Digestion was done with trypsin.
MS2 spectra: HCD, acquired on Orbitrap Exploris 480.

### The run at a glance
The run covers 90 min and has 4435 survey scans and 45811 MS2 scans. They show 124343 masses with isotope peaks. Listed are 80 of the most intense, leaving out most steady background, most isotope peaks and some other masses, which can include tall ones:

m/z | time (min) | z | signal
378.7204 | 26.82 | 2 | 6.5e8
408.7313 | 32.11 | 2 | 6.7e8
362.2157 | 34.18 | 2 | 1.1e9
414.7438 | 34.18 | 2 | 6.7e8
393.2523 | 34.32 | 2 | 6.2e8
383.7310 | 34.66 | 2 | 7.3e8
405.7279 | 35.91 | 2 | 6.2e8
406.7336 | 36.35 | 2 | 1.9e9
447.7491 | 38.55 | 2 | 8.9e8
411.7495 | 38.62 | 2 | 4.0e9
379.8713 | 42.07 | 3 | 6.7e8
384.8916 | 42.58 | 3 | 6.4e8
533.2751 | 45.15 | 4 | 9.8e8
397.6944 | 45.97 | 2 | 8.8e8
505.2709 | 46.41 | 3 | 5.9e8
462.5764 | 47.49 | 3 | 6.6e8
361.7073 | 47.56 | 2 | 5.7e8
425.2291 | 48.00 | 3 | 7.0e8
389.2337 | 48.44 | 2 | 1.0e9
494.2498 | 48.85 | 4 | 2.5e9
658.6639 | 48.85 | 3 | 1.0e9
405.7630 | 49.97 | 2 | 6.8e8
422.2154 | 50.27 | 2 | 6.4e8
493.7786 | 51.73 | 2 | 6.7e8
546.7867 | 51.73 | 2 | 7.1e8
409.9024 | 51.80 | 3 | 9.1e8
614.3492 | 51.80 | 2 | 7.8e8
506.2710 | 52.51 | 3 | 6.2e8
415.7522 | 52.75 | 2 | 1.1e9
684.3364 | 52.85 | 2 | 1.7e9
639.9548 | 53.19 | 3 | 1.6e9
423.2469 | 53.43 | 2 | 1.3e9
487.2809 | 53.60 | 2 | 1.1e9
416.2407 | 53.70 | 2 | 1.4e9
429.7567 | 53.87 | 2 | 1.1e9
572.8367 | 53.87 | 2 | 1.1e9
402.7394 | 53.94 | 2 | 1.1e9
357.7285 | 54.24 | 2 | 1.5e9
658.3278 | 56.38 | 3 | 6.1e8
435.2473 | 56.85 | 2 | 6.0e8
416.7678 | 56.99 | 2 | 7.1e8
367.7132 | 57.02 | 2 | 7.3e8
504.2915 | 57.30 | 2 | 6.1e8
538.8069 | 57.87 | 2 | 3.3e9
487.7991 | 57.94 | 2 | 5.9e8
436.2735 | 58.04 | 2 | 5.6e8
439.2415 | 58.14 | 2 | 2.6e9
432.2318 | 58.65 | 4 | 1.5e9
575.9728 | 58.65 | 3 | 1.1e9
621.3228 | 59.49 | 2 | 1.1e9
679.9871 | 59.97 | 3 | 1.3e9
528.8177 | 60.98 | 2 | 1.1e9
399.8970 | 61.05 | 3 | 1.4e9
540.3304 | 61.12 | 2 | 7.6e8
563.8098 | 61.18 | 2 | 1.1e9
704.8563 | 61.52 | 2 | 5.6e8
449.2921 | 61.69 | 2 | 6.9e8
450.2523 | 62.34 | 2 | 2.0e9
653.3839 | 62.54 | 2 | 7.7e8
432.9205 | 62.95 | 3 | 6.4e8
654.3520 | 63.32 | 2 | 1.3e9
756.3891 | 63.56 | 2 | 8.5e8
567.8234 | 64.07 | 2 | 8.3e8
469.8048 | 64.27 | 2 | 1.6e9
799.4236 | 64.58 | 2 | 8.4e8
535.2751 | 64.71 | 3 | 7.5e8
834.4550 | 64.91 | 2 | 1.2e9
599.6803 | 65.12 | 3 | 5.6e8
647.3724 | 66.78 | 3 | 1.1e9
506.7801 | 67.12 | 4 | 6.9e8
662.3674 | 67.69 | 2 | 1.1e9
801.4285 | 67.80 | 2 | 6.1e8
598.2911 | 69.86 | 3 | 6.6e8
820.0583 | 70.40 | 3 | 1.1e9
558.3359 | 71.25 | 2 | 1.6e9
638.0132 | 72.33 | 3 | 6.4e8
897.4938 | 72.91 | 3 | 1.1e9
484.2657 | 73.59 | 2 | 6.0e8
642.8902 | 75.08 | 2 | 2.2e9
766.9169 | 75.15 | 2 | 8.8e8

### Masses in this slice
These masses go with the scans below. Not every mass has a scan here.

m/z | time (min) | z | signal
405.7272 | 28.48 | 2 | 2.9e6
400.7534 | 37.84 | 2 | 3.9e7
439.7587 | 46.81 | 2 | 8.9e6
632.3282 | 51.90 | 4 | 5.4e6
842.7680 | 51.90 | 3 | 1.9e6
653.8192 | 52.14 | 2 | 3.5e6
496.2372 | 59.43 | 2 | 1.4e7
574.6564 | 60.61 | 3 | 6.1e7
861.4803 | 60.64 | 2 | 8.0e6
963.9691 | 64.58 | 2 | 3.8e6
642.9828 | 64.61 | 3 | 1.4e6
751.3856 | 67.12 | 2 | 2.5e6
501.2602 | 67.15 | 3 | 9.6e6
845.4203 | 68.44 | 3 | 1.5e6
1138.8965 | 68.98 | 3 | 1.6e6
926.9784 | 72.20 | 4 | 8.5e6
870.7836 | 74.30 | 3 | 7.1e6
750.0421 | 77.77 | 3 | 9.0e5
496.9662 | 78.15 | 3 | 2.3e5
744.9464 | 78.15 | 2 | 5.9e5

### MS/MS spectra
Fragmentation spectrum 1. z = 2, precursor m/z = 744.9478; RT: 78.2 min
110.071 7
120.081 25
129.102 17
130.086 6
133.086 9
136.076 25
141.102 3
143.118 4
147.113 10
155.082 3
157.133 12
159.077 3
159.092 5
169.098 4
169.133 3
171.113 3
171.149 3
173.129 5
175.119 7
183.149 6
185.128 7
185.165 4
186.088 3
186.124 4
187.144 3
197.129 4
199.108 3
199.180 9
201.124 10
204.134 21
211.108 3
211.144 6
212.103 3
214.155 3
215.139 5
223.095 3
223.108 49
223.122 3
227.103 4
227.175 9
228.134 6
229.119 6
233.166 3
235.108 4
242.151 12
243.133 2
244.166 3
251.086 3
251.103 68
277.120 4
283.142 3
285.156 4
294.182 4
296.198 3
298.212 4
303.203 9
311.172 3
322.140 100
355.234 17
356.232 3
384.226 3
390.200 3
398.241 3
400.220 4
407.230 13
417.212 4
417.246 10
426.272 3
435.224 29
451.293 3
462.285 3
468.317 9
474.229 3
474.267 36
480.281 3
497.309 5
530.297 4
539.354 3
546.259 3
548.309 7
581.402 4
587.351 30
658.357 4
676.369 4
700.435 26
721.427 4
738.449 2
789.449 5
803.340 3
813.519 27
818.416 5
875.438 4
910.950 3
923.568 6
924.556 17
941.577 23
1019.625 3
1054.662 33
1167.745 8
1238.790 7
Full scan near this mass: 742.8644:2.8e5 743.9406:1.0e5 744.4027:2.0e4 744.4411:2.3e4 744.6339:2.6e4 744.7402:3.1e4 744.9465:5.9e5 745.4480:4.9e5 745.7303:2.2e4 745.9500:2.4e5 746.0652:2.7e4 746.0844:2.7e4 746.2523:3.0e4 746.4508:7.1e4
What each peak is:
y1-H2O	129.102
y1-NH3	130.086
Y immonium	136.076
int LG-CO	143.118
y1	147.113
int AI-CO	157.133
int LG	171.113
int AI	185.128
y2-H2O	186.124
int II-CO	199.180
y2	204.134
int IQ-CO	214.155
a2	223.108
int II	227.175
int YA	235.108
int IQ	242.151
b2	251.103
int LGN	285.156
int AII	298.212
y3	303.203
b3	322.140
int IIQ	355.234
int LGNV	384.226
int LLGN	398.241
y4-NH3	400.220
a4	407.230
b4-H2O	417.212
y4	417.246
int AIIQ	426.272
b4	435.224
int IIQL	468.317
y5	474.267
b5-H2O	530.297
b5	548.309
y6	587.351
b6-H2O	658.357
b6	676.369
y7	700.435
b7	789.449
y8	813.519
y9-NH3	924.556
y9	941.577
y10	1054.662
y11	1167.745
y12	1238.790
Likeliest peptide: SYAIIQLLLGNVGK
Conf.: 90%

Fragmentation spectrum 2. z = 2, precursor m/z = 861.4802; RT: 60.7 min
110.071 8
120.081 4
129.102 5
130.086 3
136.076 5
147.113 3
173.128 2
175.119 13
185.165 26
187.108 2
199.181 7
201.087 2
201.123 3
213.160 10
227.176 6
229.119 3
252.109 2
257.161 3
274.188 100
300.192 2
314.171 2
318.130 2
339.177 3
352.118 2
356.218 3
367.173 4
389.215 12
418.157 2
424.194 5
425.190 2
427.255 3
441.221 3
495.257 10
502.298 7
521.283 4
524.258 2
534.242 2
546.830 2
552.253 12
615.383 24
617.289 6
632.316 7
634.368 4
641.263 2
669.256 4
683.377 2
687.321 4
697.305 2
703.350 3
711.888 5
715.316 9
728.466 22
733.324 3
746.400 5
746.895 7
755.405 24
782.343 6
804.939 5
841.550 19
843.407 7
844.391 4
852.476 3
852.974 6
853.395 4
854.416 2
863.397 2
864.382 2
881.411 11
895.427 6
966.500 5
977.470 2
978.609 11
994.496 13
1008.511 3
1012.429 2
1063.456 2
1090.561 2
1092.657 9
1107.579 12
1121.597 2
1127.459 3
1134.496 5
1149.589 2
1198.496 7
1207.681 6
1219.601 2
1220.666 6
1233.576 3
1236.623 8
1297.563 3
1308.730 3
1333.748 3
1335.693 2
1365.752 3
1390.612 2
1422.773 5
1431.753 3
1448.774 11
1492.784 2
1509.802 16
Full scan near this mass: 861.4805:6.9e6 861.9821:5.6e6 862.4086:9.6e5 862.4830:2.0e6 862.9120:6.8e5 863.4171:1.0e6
What each peak is:
H immonium	110.071
y1	175.119
a2	185.165
int VS	187.108
int LD-CO	201.123
b2	213.160
int LD	229.119
int NH	252.109
y2-NH3	257.161
y2	274.188
b3	300.192
y3	389.215
y4	502.298
y9²⁺	546.830
y5	615.383
y12²⁺	683.377
y13²⁺	711.888
y6	728.466
y14-H2O²⁺	746.400
y14-NH3²⁺	746.895
y14²⁺	755.405
y15²⁺	804.939
y7	841.550
precursor-H2O²⁺	852.476
precursor-NH3²⁺	852.974
b9-H2O	863.397
b9-NH3	864.382
b9	881.411
a10	966.500
b10-NH3	977.470
y8	978.609
b10	994.496
b11-NH3	1090.561
y9	1092.657
b11	1107.579
y10	1207.681
b12	1220.666
y11	1308.730
b13	1333.748
y12	1365.752
y13	1422.773
b14-NH3	1431.753
b14	1448.774
y14-NH3	1492.784
y14	1509.802
Likeliest peptide: LVSGGTDNHLLLLDVR
Conf.: 50%
Other contenders: LVSGGTDNHLILIDVR, 50%
These differ only by I and L, which have the same mass.
Apparently also in the isolation window: LLEAVADTDEELMM(+15.99)K (2+, m/z 862.41): y1 147.113, b2 227.176, b3 356.218, y3 425.190, b4 427.255, y8 1012.429, y9 1127.459, y10 1198.496, y11 1297.563

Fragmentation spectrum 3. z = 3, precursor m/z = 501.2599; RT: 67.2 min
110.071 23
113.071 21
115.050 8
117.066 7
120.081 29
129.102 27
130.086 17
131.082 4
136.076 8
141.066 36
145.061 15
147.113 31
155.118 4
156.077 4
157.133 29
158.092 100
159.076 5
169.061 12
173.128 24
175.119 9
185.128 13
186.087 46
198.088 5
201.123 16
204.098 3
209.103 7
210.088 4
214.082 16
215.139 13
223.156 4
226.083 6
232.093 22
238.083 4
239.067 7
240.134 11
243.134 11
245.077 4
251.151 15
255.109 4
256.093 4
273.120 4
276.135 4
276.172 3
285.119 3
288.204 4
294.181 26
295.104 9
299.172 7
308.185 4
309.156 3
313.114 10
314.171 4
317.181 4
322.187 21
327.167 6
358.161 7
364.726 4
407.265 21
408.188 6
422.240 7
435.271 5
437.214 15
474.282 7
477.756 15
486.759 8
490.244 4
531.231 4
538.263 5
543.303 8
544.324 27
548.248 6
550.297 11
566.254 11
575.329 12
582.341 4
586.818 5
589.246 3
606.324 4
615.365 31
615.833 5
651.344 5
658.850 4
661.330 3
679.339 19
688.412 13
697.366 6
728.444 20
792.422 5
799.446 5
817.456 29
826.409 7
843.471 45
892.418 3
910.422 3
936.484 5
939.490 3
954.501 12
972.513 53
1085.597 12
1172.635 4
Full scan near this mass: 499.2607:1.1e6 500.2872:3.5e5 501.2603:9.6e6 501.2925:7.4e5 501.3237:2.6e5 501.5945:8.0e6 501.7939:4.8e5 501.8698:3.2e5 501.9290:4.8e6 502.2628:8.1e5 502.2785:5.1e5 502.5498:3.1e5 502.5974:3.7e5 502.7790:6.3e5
What each peak is:
H immonium	110.071
int SG-CO	117.066
F immonium	120.081
y1-H2O	129.102
y1-NH3	130.086
int AS-CO	131.082
int AS-H2O	141.066
int SG	145.061
y1	147.113
int LA-CO	157.133
a2	158.092
int AS	159.076
b2-NH3	169.061
int SL-CO	173.128
int LA	185.128
b2	186.087
int SL	201.123
int AH	209.103
int SGS-H2O	214.082
int LE-CO	215.139
int HL-CO	223.156
int SGS	232.093
int LE	243.134
int ED	245.077
int HL	251.151
b3-H2O	255.109
b3-NH3	256.093
b3	273.120
y2-H2O	276.172
y2	294.181
y5²⁺	308.185
b4-NH3	313.114
int LAH	322.187
int LED	358.161
y6²⁺	364.726
y3	407.265
y7²⁺	422.240
int LAHL	435.271
int DLAH	437.214
y8-H2O²⁺	477.756
y8²⁺	486.759
y9²⁺	543.303
y4	544.324
y10²⁺	586.818
y11-H2O²⁺	606.324
y5	615.365
y12²⁺	658.850
y6	728.444
y7	843.471
y8-H2O	954.501
y8	972.513
y9	1085.597
y10	1172.635
Likeliest peptide: NASGSLEDLAHLFK
Conf.: 99%

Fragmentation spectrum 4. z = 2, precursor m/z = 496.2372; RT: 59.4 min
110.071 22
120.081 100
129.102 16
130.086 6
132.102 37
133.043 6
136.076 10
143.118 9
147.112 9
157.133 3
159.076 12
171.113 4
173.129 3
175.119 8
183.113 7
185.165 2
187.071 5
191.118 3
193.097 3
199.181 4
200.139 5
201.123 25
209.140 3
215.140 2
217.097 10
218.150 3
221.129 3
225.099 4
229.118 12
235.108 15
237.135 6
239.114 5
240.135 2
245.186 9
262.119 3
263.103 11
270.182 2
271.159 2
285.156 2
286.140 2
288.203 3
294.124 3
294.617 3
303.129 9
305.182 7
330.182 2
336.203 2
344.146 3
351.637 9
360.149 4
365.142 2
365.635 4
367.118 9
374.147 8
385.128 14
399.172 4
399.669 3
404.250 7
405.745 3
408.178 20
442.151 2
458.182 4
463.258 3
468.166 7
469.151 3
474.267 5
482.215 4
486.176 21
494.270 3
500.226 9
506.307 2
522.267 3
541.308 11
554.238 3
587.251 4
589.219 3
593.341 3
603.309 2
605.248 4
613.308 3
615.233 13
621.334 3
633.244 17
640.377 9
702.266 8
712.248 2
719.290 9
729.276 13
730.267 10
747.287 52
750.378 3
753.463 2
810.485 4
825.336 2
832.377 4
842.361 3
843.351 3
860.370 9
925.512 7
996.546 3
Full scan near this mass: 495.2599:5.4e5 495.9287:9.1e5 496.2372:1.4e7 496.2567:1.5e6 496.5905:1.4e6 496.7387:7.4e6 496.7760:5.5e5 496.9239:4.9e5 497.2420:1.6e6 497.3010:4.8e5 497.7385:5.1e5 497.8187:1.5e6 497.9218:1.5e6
What each peak is:
H immonium	110.071
F immonium	120.081
y1	132.102
a1	133.043
int SH	225.099
int HT	239.114
y2	245.186
int FN	262.119
b6-H2O²⁺	365.142
b6-NH3²⁺	365.635
b3-H2O	367.118
b6²⁺	374.147
b3	385.128
a4	458.182
b4-H2O	468.166
b4	486.176
int HTFN	500.226
a5	605.248
b5-H2O	615.233
b5	633.244
a6	719.290
b6-H2O	729.276
b6-NH3	730.267
b6	747.287
a7	832.377
b7-H2O	842.361
b7-NH3	843.351
b7	860.370
Likeliest peptide: C(+57.02)SHTFNLL
Conf.: 95%

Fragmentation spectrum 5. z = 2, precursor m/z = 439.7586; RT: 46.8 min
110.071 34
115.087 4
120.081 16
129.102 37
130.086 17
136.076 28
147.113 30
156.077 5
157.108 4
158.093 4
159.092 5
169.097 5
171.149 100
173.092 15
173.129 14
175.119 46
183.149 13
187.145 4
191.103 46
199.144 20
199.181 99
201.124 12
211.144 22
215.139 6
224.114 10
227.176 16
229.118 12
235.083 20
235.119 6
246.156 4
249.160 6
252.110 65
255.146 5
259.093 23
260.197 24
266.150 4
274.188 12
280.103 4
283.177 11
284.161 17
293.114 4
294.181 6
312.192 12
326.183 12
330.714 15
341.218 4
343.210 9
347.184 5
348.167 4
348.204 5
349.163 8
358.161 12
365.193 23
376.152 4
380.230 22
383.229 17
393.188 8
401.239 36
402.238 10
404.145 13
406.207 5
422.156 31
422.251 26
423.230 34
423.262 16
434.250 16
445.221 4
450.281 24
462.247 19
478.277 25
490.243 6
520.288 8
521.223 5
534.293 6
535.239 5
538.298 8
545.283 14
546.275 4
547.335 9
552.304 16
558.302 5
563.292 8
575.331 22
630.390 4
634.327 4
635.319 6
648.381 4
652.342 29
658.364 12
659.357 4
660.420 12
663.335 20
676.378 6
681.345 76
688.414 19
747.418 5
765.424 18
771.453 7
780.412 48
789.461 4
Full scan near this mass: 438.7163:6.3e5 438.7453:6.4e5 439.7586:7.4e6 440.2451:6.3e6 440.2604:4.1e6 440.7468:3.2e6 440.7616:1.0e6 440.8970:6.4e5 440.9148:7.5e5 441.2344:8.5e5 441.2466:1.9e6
What each peak is:
H immonium	110.071
y2-H2O	173.092
y2	191.103
a2	199.181
b2	227.176
int PLT-H2O	294.181
int PLT	312.192
b3	341.218
int HPL	348.204
int NHP	349.163
int INH	365.193
y4-H2O	383.229
y4	401.239
a4	450.281
int INHP	462.247
b4	478.277
y5-H2O	520.288
y5	538.298
a5	547.335
b5-NH3	558.302
b5	575.331
y6-H2O	634.327
y6-NH3	635.319
y6	652.342
a6	660.420
b6	688.414
y7-H2O	747.418
y7	765.424
b7-H2O	771.453
b7	789.461
Likeliest peptide: LINHPLTA
Conf.: 99%

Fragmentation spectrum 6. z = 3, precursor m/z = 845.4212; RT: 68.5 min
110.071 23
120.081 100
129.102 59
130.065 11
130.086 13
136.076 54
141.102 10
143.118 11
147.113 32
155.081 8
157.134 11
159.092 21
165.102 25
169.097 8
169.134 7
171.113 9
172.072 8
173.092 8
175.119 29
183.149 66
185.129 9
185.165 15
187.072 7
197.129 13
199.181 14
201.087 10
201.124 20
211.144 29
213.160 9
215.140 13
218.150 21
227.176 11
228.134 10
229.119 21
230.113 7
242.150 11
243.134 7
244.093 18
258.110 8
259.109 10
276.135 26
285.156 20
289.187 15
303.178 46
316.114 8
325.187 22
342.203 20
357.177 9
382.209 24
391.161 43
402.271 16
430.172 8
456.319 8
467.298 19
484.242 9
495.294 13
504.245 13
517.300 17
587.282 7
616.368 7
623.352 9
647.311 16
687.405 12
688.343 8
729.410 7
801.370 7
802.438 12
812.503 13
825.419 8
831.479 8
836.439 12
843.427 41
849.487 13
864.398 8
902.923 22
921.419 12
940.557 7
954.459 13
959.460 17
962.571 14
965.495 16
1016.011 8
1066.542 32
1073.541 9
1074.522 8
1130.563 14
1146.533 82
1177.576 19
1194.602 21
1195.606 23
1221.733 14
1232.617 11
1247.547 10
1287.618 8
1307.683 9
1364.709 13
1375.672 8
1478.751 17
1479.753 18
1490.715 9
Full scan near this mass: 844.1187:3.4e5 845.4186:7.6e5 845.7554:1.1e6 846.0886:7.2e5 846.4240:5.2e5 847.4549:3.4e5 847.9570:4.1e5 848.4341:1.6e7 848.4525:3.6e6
What each peak is:
F immonium	120.081
Y immonium	136.076
W immonium	159.092
y1	175.119
b2-NH3	259.109
b2	276.135
y2	303.178
int DLL	342.203
int QDL	357.177
b3	391.161
int WQD	430.172
b4	504.245
y11²⁺	688.343
y13-NH3²⁺	801.370
y6	864.398
y14²⁺	902.923
y7	921.419
y15²⁺	959.460
y16²⁺	1016.011
y9	1146.533
y11	1375.672
y12	1490.715
Likeliest peptide: FQDLLIWQDTKPQGPYWDQR
Conf.: 99%

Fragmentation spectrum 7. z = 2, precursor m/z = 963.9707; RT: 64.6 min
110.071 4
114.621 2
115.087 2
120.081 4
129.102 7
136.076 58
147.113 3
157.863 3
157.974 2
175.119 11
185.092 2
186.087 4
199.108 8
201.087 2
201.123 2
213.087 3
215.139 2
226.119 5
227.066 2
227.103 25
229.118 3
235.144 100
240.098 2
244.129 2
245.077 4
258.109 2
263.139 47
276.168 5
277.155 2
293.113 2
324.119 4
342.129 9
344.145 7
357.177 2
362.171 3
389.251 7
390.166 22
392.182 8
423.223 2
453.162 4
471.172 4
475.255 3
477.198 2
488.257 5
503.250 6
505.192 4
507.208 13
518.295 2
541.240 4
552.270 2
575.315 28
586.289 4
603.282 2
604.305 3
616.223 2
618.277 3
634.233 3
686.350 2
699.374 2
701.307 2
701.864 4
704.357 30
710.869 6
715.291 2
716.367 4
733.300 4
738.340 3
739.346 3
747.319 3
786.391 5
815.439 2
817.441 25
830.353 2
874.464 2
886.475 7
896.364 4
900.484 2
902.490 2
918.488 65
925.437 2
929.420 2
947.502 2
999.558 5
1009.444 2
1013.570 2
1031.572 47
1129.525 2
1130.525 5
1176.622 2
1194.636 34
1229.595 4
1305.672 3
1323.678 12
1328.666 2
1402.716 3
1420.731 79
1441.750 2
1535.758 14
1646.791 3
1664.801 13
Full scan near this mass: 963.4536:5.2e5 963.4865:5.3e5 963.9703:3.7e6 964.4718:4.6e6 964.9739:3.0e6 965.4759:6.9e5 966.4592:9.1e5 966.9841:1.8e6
What each peak is:
Y immonium	136.076
y1	175.119
int DP-CO	185.092
int PE-CO	199.108
int VE-CO	201.123
int DP	213.087
int LT	215.139
int ED-H2O	227.066
int PE	227.103
int VE	229.118
a2	235.144
int ED	245.077
b2	263.139
y2	276.168
int YL	277.155
int EY	293.113
int EDP-H2O	324.119
int EDP	342.129
int VED	344.145
y3	389.251
int PEY	390.166
b3	392.182
int EDPE	471.172
int PEYL	503.250
int DPEY	505.192
b4	507.208
y4	518.295
y5	575.315
y6-H2O	686.350
y12-H2O²⁺	701.864
y6	704.357
y12²⁺	710.869
b6-H2O	715.291
b6	733.300
y7	817.441
b7	896.364
y8-H2O	900.484
y8	918.488
b8	1009.444
y9-H2O	1013.570
y9	1031.572
y10-H2O	1176.622
y10	1194.636
y11-H2O	1305.672
y11	1323.678
y12-H2O	1402.716
y12	1420.731
y13	1535.758
y14-H2O	1646.791
y14	1664.801
Likeliest peptide: YVEDPEYLTIEGEITR
Conf.: 99%

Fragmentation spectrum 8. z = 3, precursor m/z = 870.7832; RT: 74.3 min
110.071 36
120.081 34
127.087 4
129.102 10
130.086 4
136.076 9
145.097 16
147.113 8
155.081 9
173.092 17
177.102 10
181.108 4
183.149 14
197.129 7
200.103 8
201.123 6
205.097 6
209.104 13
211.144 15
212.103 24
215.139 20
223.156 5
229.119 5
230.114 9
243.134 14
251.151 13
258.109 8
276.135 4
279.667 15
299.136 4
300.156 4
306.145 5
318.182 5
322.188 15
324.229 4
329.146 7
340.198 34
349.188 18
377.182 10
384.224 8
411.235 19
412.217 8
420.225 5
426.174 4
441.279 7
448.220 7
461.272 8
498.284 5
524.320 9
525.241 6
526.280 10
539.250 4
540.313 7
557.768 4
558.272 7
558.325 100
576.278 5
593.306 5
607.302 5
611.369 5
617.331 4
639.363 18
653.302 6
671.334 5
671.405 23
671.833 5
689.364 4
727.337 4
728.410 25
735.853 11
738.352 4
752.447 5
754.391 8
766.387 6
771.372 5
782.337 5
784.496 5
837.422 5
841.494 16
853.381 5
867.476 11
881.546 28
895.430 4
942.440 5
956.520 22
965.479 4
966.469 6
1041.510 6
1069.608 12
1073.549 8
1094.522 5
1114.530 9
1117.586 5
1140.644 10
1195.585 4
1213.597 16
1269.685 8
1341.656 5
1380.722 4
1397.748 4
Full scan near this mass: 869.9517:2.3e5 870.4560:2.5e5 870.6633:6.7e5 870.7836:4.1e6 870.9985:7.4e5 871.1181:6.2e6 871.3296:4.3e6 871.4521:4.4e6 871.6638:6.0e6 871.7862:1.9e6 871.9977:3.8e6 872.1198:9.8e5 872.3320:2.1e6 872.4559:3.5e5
What each peak is:
H immonium	110.071
F immonium	120.081
a2	145.097
b2-H2O	155.081
b2	173.092
int GF-CO	177.102
int AH-CO	181.108
int AQ	200.103
int LS	201.123
int GF	205.097
int AH	209.104
b3-H2O	212.103
int HL-CO	223.156
int LD	229.119
b3	230.114
int HL	251.151
int QE	258.109
int GFA	276.135
int ALD	300.156
int TGF	306.145
int LGF	318.182
y3-H2O	322.188
int QEA	329.146
y3	340.198
a4	349.188
b4	377.182
y4	411.235
a5	420.225
int SSHN	426.174
b5	448.220
y5	524.320
b11²⁺	557.768
b6-H2O	558.272
b6	576.278
b12²⁺	607.302
b13²⁺	671.334
b13²⁺ M+1	671.833
b7	689.364
b14-NH3²⁺	727.337
y7	728.410
b14²⁺	735.853
b15²⁺	771.372
y8	841.494
y9	956.520
y10	1069.608
y20-NH3²⁺	1073.549
b11	1114.530
y21²⁺	1117.586
y11	1140.644
b12-H2O	1195.585
b12	1213.597
y12	1269.685
b13	1341.656
y13-NH3	1380.722
y13	1397.748
Likeliest peptide: ATGFAQLSSHNVQEALDLGFIAHLA
Conf.: 99%

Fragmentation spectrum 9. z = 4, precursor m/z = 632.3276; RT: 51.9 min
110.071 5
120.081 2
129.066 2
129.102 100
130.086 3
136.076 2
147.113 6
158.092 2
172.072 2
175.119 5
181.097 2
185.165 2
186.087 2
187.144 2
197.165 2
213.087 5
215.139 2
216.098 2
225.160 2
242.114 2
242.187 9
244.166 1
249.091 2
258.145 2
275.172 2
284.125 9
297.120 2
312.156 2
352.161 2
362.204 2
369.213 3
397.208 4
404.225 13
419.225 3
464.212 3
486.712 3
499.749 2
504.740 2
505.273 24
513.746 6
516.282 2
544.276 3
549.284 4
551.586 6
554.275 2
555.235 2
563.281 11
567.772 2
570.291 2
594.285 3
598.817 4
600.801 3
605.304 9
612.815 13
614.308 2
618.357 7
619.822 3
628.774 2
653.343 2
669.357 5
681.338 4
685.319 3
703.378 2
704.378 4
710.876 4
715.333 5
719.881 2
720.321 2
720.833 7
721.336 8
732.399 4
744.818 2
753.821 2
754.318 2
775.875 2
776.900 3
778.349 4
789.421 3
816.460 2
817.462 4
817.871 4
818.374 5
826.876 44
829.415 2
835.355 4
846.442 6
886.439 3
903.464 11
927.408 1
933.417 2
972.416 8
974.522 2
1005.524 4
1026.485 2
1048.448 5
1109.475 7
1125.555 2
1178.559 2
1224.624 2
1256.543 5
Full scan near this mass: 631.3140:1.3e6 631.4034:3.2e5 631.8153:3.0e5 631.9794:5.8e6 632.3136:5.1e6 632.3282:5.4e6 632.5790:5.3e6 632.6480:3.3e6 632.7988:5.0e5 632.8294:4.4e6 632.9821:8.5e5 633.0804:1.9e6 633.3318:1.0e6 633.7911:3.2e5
What each peak is:
y1-NH3	158.092
int GGG	172.072
y1	175.119
int AGG	186.087
int PDV	312.156
y4	404.225
b8²⁺	464.212
b9-H2O²⁺	504.740
y5	505.273
b9²⁺	513.746
b10-H2O²⁺	554.275
b10²⁺	563.281
b11²⁺	612.815
y6	618.357
b12²⁺	669.357
b13-H2O²⁺	710.876
b6	715.333
b13²⁺	719.881
y7	732.399
b14²⁺	776.900
y8	789.421
y9-NH3	829.415
y9	846.442
y10-NH3	886.439
y10	903.464
b8	927.408
b9	1026.485
b10	1125.555
b11	1224.624
Likeliest peptide: EREGKDPDVVVITNAGGGNLTGTAR
Conf.: 99%
Apparently also in the isolation window: LKPDALFHHDDWGSQK (3+, m/z 631.98): y1 147.113, b2 242.187, y2 275.172, y3 362.204, y4 419.225, y5 605.304, y7 835.355, y8 972.416, y9 1109.475, y10 1256.543

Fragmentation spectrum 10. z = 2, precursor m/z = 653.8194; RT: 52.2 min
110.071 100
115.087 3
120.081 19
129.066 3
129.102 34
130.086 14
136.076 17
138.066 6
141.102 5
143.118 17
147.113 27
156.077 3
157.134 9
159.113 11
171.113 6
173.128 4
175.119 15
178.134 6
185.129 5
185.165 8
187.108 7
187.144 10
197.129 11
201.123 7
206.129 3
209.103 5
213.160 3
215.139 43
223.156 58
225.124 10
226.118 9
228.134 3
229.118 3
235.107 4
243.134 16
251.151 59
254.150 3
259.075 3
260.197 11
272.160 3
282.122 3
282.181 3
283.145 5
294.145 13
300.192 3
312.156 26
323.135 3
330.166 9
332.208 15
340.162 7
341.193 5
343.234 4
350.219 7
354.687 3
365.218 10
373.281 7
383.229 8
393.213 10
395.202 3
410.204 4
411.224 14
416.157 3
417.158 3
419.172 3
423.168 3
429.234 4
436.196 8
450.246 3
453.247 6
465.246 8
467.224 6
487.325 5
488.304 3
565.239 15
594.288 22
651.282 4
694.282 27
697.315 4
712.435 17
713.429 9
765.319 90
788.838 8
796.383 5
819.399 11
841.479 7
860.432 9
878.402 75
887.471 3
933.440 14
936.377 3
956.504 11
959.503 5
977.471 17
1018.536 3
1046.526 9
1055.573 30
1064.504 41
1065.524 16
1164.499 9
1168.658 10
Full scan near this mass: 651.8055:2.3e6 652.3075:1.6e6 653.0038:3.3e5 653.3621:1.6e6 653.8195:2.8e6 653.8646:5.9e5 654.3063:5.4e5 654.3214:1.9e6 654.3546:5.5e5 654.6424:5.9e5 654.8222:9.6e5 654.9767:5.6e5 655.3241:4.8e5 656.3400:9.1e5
What each peak is:
y1	175.119
a2	215.139
b2-H2O	225.124
b2	243.134
int LSV-H2O	282.181
int LSV	300.192
b3-H2O	312.156
b3	330.166
b4-H2O	411.224
y3-NH3	419.172
b4	429.234
y3	436.196
y4	565.239
y5	694.282
y6	765.319
y7	878.402
y8	977.471
y9	1064.504
Likeliest peptide: ELSVIAEEC(+57.02)TR
Conf.: 99%

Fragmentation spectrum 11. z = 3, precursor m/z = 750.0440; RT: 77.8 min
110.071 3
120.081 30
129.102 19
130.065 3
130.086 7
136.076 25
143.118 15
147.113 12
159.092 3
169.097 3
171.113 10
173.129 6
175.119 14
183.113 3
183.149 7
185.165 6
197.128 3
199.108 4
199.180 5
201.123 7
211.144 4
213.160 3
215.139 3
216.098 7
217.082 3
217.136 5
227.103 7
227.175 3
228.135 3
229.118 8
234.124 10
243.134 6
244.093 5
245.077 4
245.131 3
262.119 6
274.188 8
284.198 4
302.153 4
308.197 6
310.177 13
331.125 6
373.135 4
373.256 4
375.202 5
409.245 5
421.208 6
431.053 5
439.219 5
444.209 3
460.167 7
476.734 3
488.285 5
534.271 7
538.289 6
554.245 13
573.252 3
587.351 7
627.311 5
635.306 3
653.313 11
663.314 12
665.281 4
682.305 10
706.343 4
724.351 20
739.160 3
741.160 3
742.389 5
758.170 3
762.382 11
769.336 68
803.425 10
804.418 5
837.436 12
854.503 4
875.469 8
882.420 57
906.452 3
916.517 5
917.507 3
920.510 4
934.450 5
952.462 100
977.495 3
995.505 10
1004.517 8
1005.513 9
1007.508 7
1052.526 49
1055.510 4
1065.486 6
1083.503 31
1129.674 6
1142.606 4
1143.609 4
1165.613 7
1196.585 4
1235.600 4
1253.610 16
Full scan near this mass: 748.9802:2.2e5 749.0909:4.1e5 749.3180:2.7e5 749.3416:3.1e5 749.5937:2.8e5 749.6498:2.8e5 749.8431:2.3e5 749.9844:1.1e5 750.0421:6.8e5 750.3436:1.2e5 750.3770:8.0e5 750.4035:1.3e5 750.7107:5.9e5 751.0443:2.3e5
What each peak is: no assignments
Likeliest peptide: none found

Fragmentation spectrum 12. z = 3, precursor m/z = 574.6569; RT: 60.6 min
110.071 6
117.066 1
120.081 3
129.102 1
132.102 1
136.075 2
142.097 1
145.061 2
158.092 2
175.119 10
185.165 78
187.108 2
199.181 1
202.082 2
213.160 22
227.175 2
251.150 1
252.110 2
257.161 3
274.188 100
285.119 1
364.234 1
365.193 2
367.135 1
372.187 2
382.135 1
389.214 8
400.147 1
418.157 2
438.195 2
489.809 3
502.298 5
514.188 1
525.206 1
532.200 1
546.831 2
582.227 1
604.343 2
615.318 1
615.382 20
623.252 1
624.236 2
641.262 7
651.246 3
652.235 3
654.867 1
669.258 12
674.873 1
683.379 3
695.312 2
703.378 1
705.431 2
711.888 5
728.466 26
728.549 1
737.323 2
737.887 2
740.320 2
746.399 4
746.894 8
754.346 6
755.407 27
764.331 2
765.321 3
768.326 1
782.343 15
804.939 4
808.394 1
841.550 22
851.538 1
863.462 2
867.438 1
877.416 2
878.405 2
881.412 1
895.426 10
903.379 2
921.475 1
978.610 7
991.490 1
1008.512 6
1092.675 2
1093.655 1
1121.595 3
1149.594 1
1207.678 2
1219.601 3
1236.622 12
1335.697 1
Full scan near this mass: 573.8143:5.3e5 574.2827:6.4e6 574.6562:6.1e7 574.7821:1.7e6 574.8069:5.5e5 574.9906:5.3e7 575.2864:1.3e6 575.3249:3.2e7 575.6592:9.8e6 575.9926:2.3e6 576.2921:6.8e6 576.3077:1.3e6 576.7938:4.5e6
What each peak is:
H immonium	110.071
int SG-CO	117.066
int SG	145.061
y1-NH3	158.092
y1	175.119
a2	185.165
int VS	187.108
int LL-CO	199.181
int SGG	202.082
b2	213.160
int LL	227.175
int HL	251.150
int NH	252.110
y2-NH3	257.161
y2	274.188
int HLL	364.234
int NHL	365.193
int DNH	367.135
y3-NH3	372.187
y3	389.214
y8²⁺	489.809
y4	502.298
y9²⁺	546.831
y10²⁺	604.343
y5	615.382
y11²⁺	654.867
y12²⁺	683.379
y13-NH3²⁺	703.378
y13²⁺	711.888
y6	728.466
y14-H2O²⁺	746.399
y14-NH3²⁺	746.894
y14²⁺	755.407
y15²⁺	804.939
y7	841.550
b9	881.412
y8	978.610
y10	1207.678
Likeliest peptide: LVSGGTDNHLLLLDVR
Conf.: 50%
Other contenders: LVSGGTDNHLILIDVR, 50%
These differ only by I and L, which have the same mass.

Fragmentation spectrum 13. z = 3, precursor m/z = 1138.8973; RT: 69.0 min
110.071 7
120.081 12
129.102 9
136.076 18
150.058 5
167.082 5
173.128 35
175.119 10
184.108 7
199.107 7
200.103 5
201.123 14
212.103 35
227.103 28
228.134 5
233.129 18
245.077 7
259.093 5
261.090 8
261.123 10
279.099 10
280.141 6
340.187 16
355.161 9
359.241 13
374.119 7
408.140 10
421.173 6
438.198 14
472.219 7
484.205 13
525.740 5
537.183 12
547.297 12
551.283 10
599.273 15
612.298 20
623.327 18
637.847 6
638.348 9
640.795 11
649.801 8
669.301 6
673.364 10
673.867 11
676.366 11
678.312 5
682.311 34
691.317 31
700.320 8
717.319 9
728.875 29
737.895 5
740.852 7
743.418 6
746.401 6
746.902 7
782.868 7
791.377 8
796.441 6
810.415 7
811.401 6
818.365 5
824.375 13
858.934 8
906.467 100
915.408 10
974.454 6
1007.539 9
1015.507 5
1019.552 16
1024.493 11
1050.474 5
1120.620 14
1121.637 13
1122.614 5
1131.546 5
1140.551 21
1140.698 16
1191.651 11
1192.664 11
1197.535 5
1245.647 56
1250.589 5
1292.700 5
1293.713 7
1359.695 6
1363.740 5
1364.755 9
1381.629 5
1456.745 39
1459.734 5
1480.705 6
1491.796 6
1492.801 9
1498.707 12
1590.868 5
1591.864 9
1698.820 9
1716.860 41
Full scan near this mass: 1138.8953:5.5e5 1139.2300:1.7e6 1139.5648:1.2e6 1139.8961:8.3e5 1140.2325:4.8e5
What each peak is:
F immonium	120.081
Y immonium	136.076
a2	173.128
y1	175.119
b2	201.123
int PEI	340.187
int PEQ	355.161
y3	359.241
int PNPE	438.198
int PYPN	472.219
int PEQE	484.205
int PNPEI	551.283
int PEQEK	612.298
y11²⁺	623.327
y13²⁺	728.875
b13-H2O²⁺	740.852
b14-H2O²⁺	791.377
y14²⁺	810.415
y15²⁺	858.934
y8	906.467
y9	1019.552
b9	1024.493
y11	1245.647
b11	1250.589
y12	1359.695
y13	1456.745
b13-H2O	1480.705
b13	1498.707
b15	1698.820
y15	1716.860
Likeliest peptide: TVPEQEKPDPEFTTVPYPNPEIPSTFDLAR
Conf.: 90%

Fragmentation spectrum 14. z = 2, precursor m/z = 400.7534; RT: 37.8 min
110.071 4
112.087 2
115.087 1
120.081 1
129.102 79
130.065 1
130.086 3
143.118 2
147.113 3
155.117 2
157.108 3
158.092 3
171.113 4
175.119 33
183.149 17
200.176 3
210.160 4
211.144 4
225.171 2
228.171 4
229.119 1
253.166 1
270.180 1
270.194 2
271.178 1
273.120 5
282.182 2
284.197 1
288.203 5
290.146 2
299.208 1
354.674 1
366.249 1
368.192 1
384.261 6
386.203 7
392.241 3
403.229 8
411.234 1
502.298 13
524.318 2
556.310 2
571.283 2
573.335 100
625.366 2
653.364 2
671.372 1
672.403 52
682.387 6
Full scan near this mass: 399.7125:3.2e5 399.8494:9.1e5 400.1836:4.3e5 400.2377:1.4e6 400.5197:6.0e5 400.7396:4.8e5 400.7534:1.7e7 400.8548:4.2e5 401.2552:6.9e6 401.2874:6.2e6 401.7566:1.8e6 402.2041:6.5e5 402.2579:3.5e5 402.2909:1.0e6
What each peak is:
R-NH3 immonium	112.087
int VA-CO	143.118
y1-H2O	157.108
y1-NH3	158.092
int VA	171.113
y1	175.119
a2	200.176
b2-H2O	210.160
b2-NH3	211.144
b2	228.171
int LD	229.119
int VAV	270.180
y2-NH3	273.120
b3-NH3	282.182
int AVL	284.197
y2	290.146
b3	299.208
y3-NH3	386.203
precursor-NH3²⁺	392.241
y3	403.229
y4	502.298
y5-NH3	556.310
y5	573.335
y6	672.403
Likeliest peptide: KVAVLDR
Conf.: 99%

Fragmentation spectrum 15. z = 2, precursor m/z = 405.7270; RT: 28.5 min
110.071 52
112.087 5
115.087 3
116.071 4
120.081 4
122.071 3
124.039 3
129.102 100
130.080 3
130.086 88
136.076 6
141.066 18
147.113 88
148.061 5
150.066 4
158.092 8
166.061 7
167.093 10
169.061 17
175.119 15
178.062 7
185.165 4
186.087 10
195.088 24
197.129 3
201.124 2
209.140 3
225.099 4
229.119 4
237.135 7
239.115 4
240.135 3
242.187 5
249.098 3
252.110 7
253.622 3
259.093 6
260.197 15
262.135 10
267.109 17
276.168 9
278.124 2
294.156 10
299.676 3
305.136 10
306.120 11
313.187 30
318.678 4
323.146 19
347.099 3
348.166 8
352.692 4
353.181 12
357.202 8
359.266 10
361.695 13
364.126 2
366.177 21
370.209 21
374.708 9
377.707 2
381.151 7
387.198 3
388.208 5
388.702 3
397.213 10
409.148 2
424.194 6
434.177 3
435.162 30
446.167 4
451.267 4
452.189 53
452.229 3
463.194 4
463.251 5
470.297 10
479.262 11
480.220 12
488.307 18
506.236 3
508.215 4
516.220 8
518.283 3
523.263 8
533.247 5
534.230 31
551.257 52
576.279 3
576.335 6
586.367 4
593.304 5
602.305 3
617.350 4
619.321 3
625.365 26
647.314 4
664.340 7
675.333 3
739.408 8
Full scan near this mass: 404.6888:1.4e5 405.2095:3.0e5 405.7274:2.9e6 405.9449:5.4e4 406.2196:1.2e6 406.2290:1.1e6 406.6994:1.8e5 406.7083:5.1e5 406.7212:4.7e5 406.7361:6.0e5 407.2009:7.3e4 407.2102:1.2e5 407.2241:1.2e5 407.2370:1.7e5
What each peak is:
H immonium	110.071
y1-H2O	129.102
y1-NH3	130.086
y1	147.113
a2	158.092
b2-NH3	169.061
b2	186.087
int EV-CO	201.124
int EV	229.119
int HE-CO	239.115
y2-H2O	242.187
int HE-H2O	249.098
int NH	252.110
y2	260.197
int HE	267.109
b3-H2O	305.136
b3-NH3	306.120
y5²⁺	313.187
b3	323.146
int HEV-H2O	348.166
y3	359.266
y6-NH3²⁺	361.695
int HEV	366.177
y6²⁺	370.209
int NHE	381.151
precursor-NH3²⁺	397.213
a4	424.194
b4-H2O	434.177
b4-NH3	435.162
b4	452.189
y4-H2O	470.297
int HEVI	479.262
int NHEV	480.220
y4	488.307
a5	523.263
b5-H2O	533.247
b5-NH3	534.230
b5	551.257
y5	625.365
b6-NH3	647.314
b6	664.340
y6	739.408
Likeliest peptide: ANHEVIK
Conf.: 99%

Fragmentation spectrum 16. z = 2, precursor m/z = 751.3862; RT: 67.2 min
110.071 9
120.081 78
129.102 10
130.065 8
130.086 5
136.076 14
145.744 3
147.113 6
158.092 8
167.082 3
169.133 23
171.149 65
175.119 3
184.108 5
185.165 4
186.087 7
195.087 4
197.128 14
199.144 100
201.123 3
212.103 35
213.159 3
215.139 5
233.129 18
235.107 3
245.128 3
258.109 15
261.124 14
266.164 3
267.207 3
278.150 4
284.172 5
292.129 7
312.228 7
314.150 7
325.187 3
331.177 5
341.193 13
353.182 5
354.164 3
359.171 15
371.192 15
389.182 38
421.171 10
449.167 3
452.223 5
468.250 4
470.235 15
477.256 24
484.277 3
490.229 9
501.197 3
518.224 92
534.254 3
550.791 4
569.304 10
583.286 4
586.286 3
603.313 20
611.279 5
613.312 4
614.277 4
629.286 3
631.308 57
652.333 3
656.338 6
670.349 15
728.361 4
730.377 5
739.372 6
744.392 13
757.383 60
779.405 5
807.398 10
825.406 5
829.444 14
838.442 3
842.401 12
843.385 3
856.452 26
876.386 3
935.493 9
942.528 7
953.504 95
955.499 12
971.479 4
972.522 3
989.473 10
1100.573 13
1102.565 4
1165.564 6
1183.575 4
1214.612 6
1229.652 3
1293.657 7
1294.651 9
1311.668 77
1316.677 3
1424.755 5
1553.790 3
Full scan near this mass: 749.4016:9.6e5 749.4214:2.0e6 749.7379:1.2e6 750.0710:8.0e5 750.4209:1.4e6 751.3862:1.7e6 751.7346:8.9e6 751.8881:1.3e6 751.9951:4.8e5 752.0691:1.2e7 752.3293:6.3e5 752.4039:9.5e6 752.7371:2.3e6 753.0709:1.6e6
What each peak is: no assignments
Likeliest peptide: none found

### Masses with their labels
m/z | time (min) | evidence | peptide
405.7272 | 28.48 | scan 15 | ANHEVIK
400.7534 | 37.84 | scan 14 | KVAVLDR
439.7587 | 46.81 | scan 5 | LINHPLTA
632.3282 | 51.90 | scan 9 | EREGKDPDVVVITNAGGGNLTGTAR
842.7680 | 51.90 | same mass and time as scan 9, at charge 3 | EREGKDPDVVVITNAGGGNLTGTAR
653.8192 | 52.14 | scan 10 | ELSVIAEEC(+57.02)TR
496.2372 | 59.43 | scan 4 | C(+57.02)SHTFNLL
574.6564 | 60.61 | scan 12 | LVSGGTDNHLLLLDVR (I or L uncertain)
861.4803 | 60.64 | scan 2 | LVSGGTDNHLLLLDVR (I or L uncertain)
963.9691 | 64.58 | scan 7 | YVEDPEYLTIEGEITR
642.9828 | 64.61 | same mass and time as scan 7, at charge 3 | YVEDPEYLTIEGEITR
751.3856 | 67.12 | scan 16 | unknown
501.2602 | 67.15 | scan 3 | NASGSLEDLAHLFK
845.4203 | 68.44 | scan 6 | FQDLLIWQDTKPQGPYWDQR
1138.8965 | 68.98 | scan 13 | TVPEQEKPDPEFTTVPYPNPEIPSTFDLAR
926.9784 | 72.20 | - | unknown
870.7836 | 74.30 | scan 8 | ATGFAQLSSHNVQEALDLGFIAHLA
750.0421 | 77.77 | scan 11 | unknown
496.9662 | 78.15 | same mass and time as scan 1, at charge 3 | SYAIIQLLLGNVGK
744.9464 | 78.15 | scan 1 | SYAIIQLLLGNVGK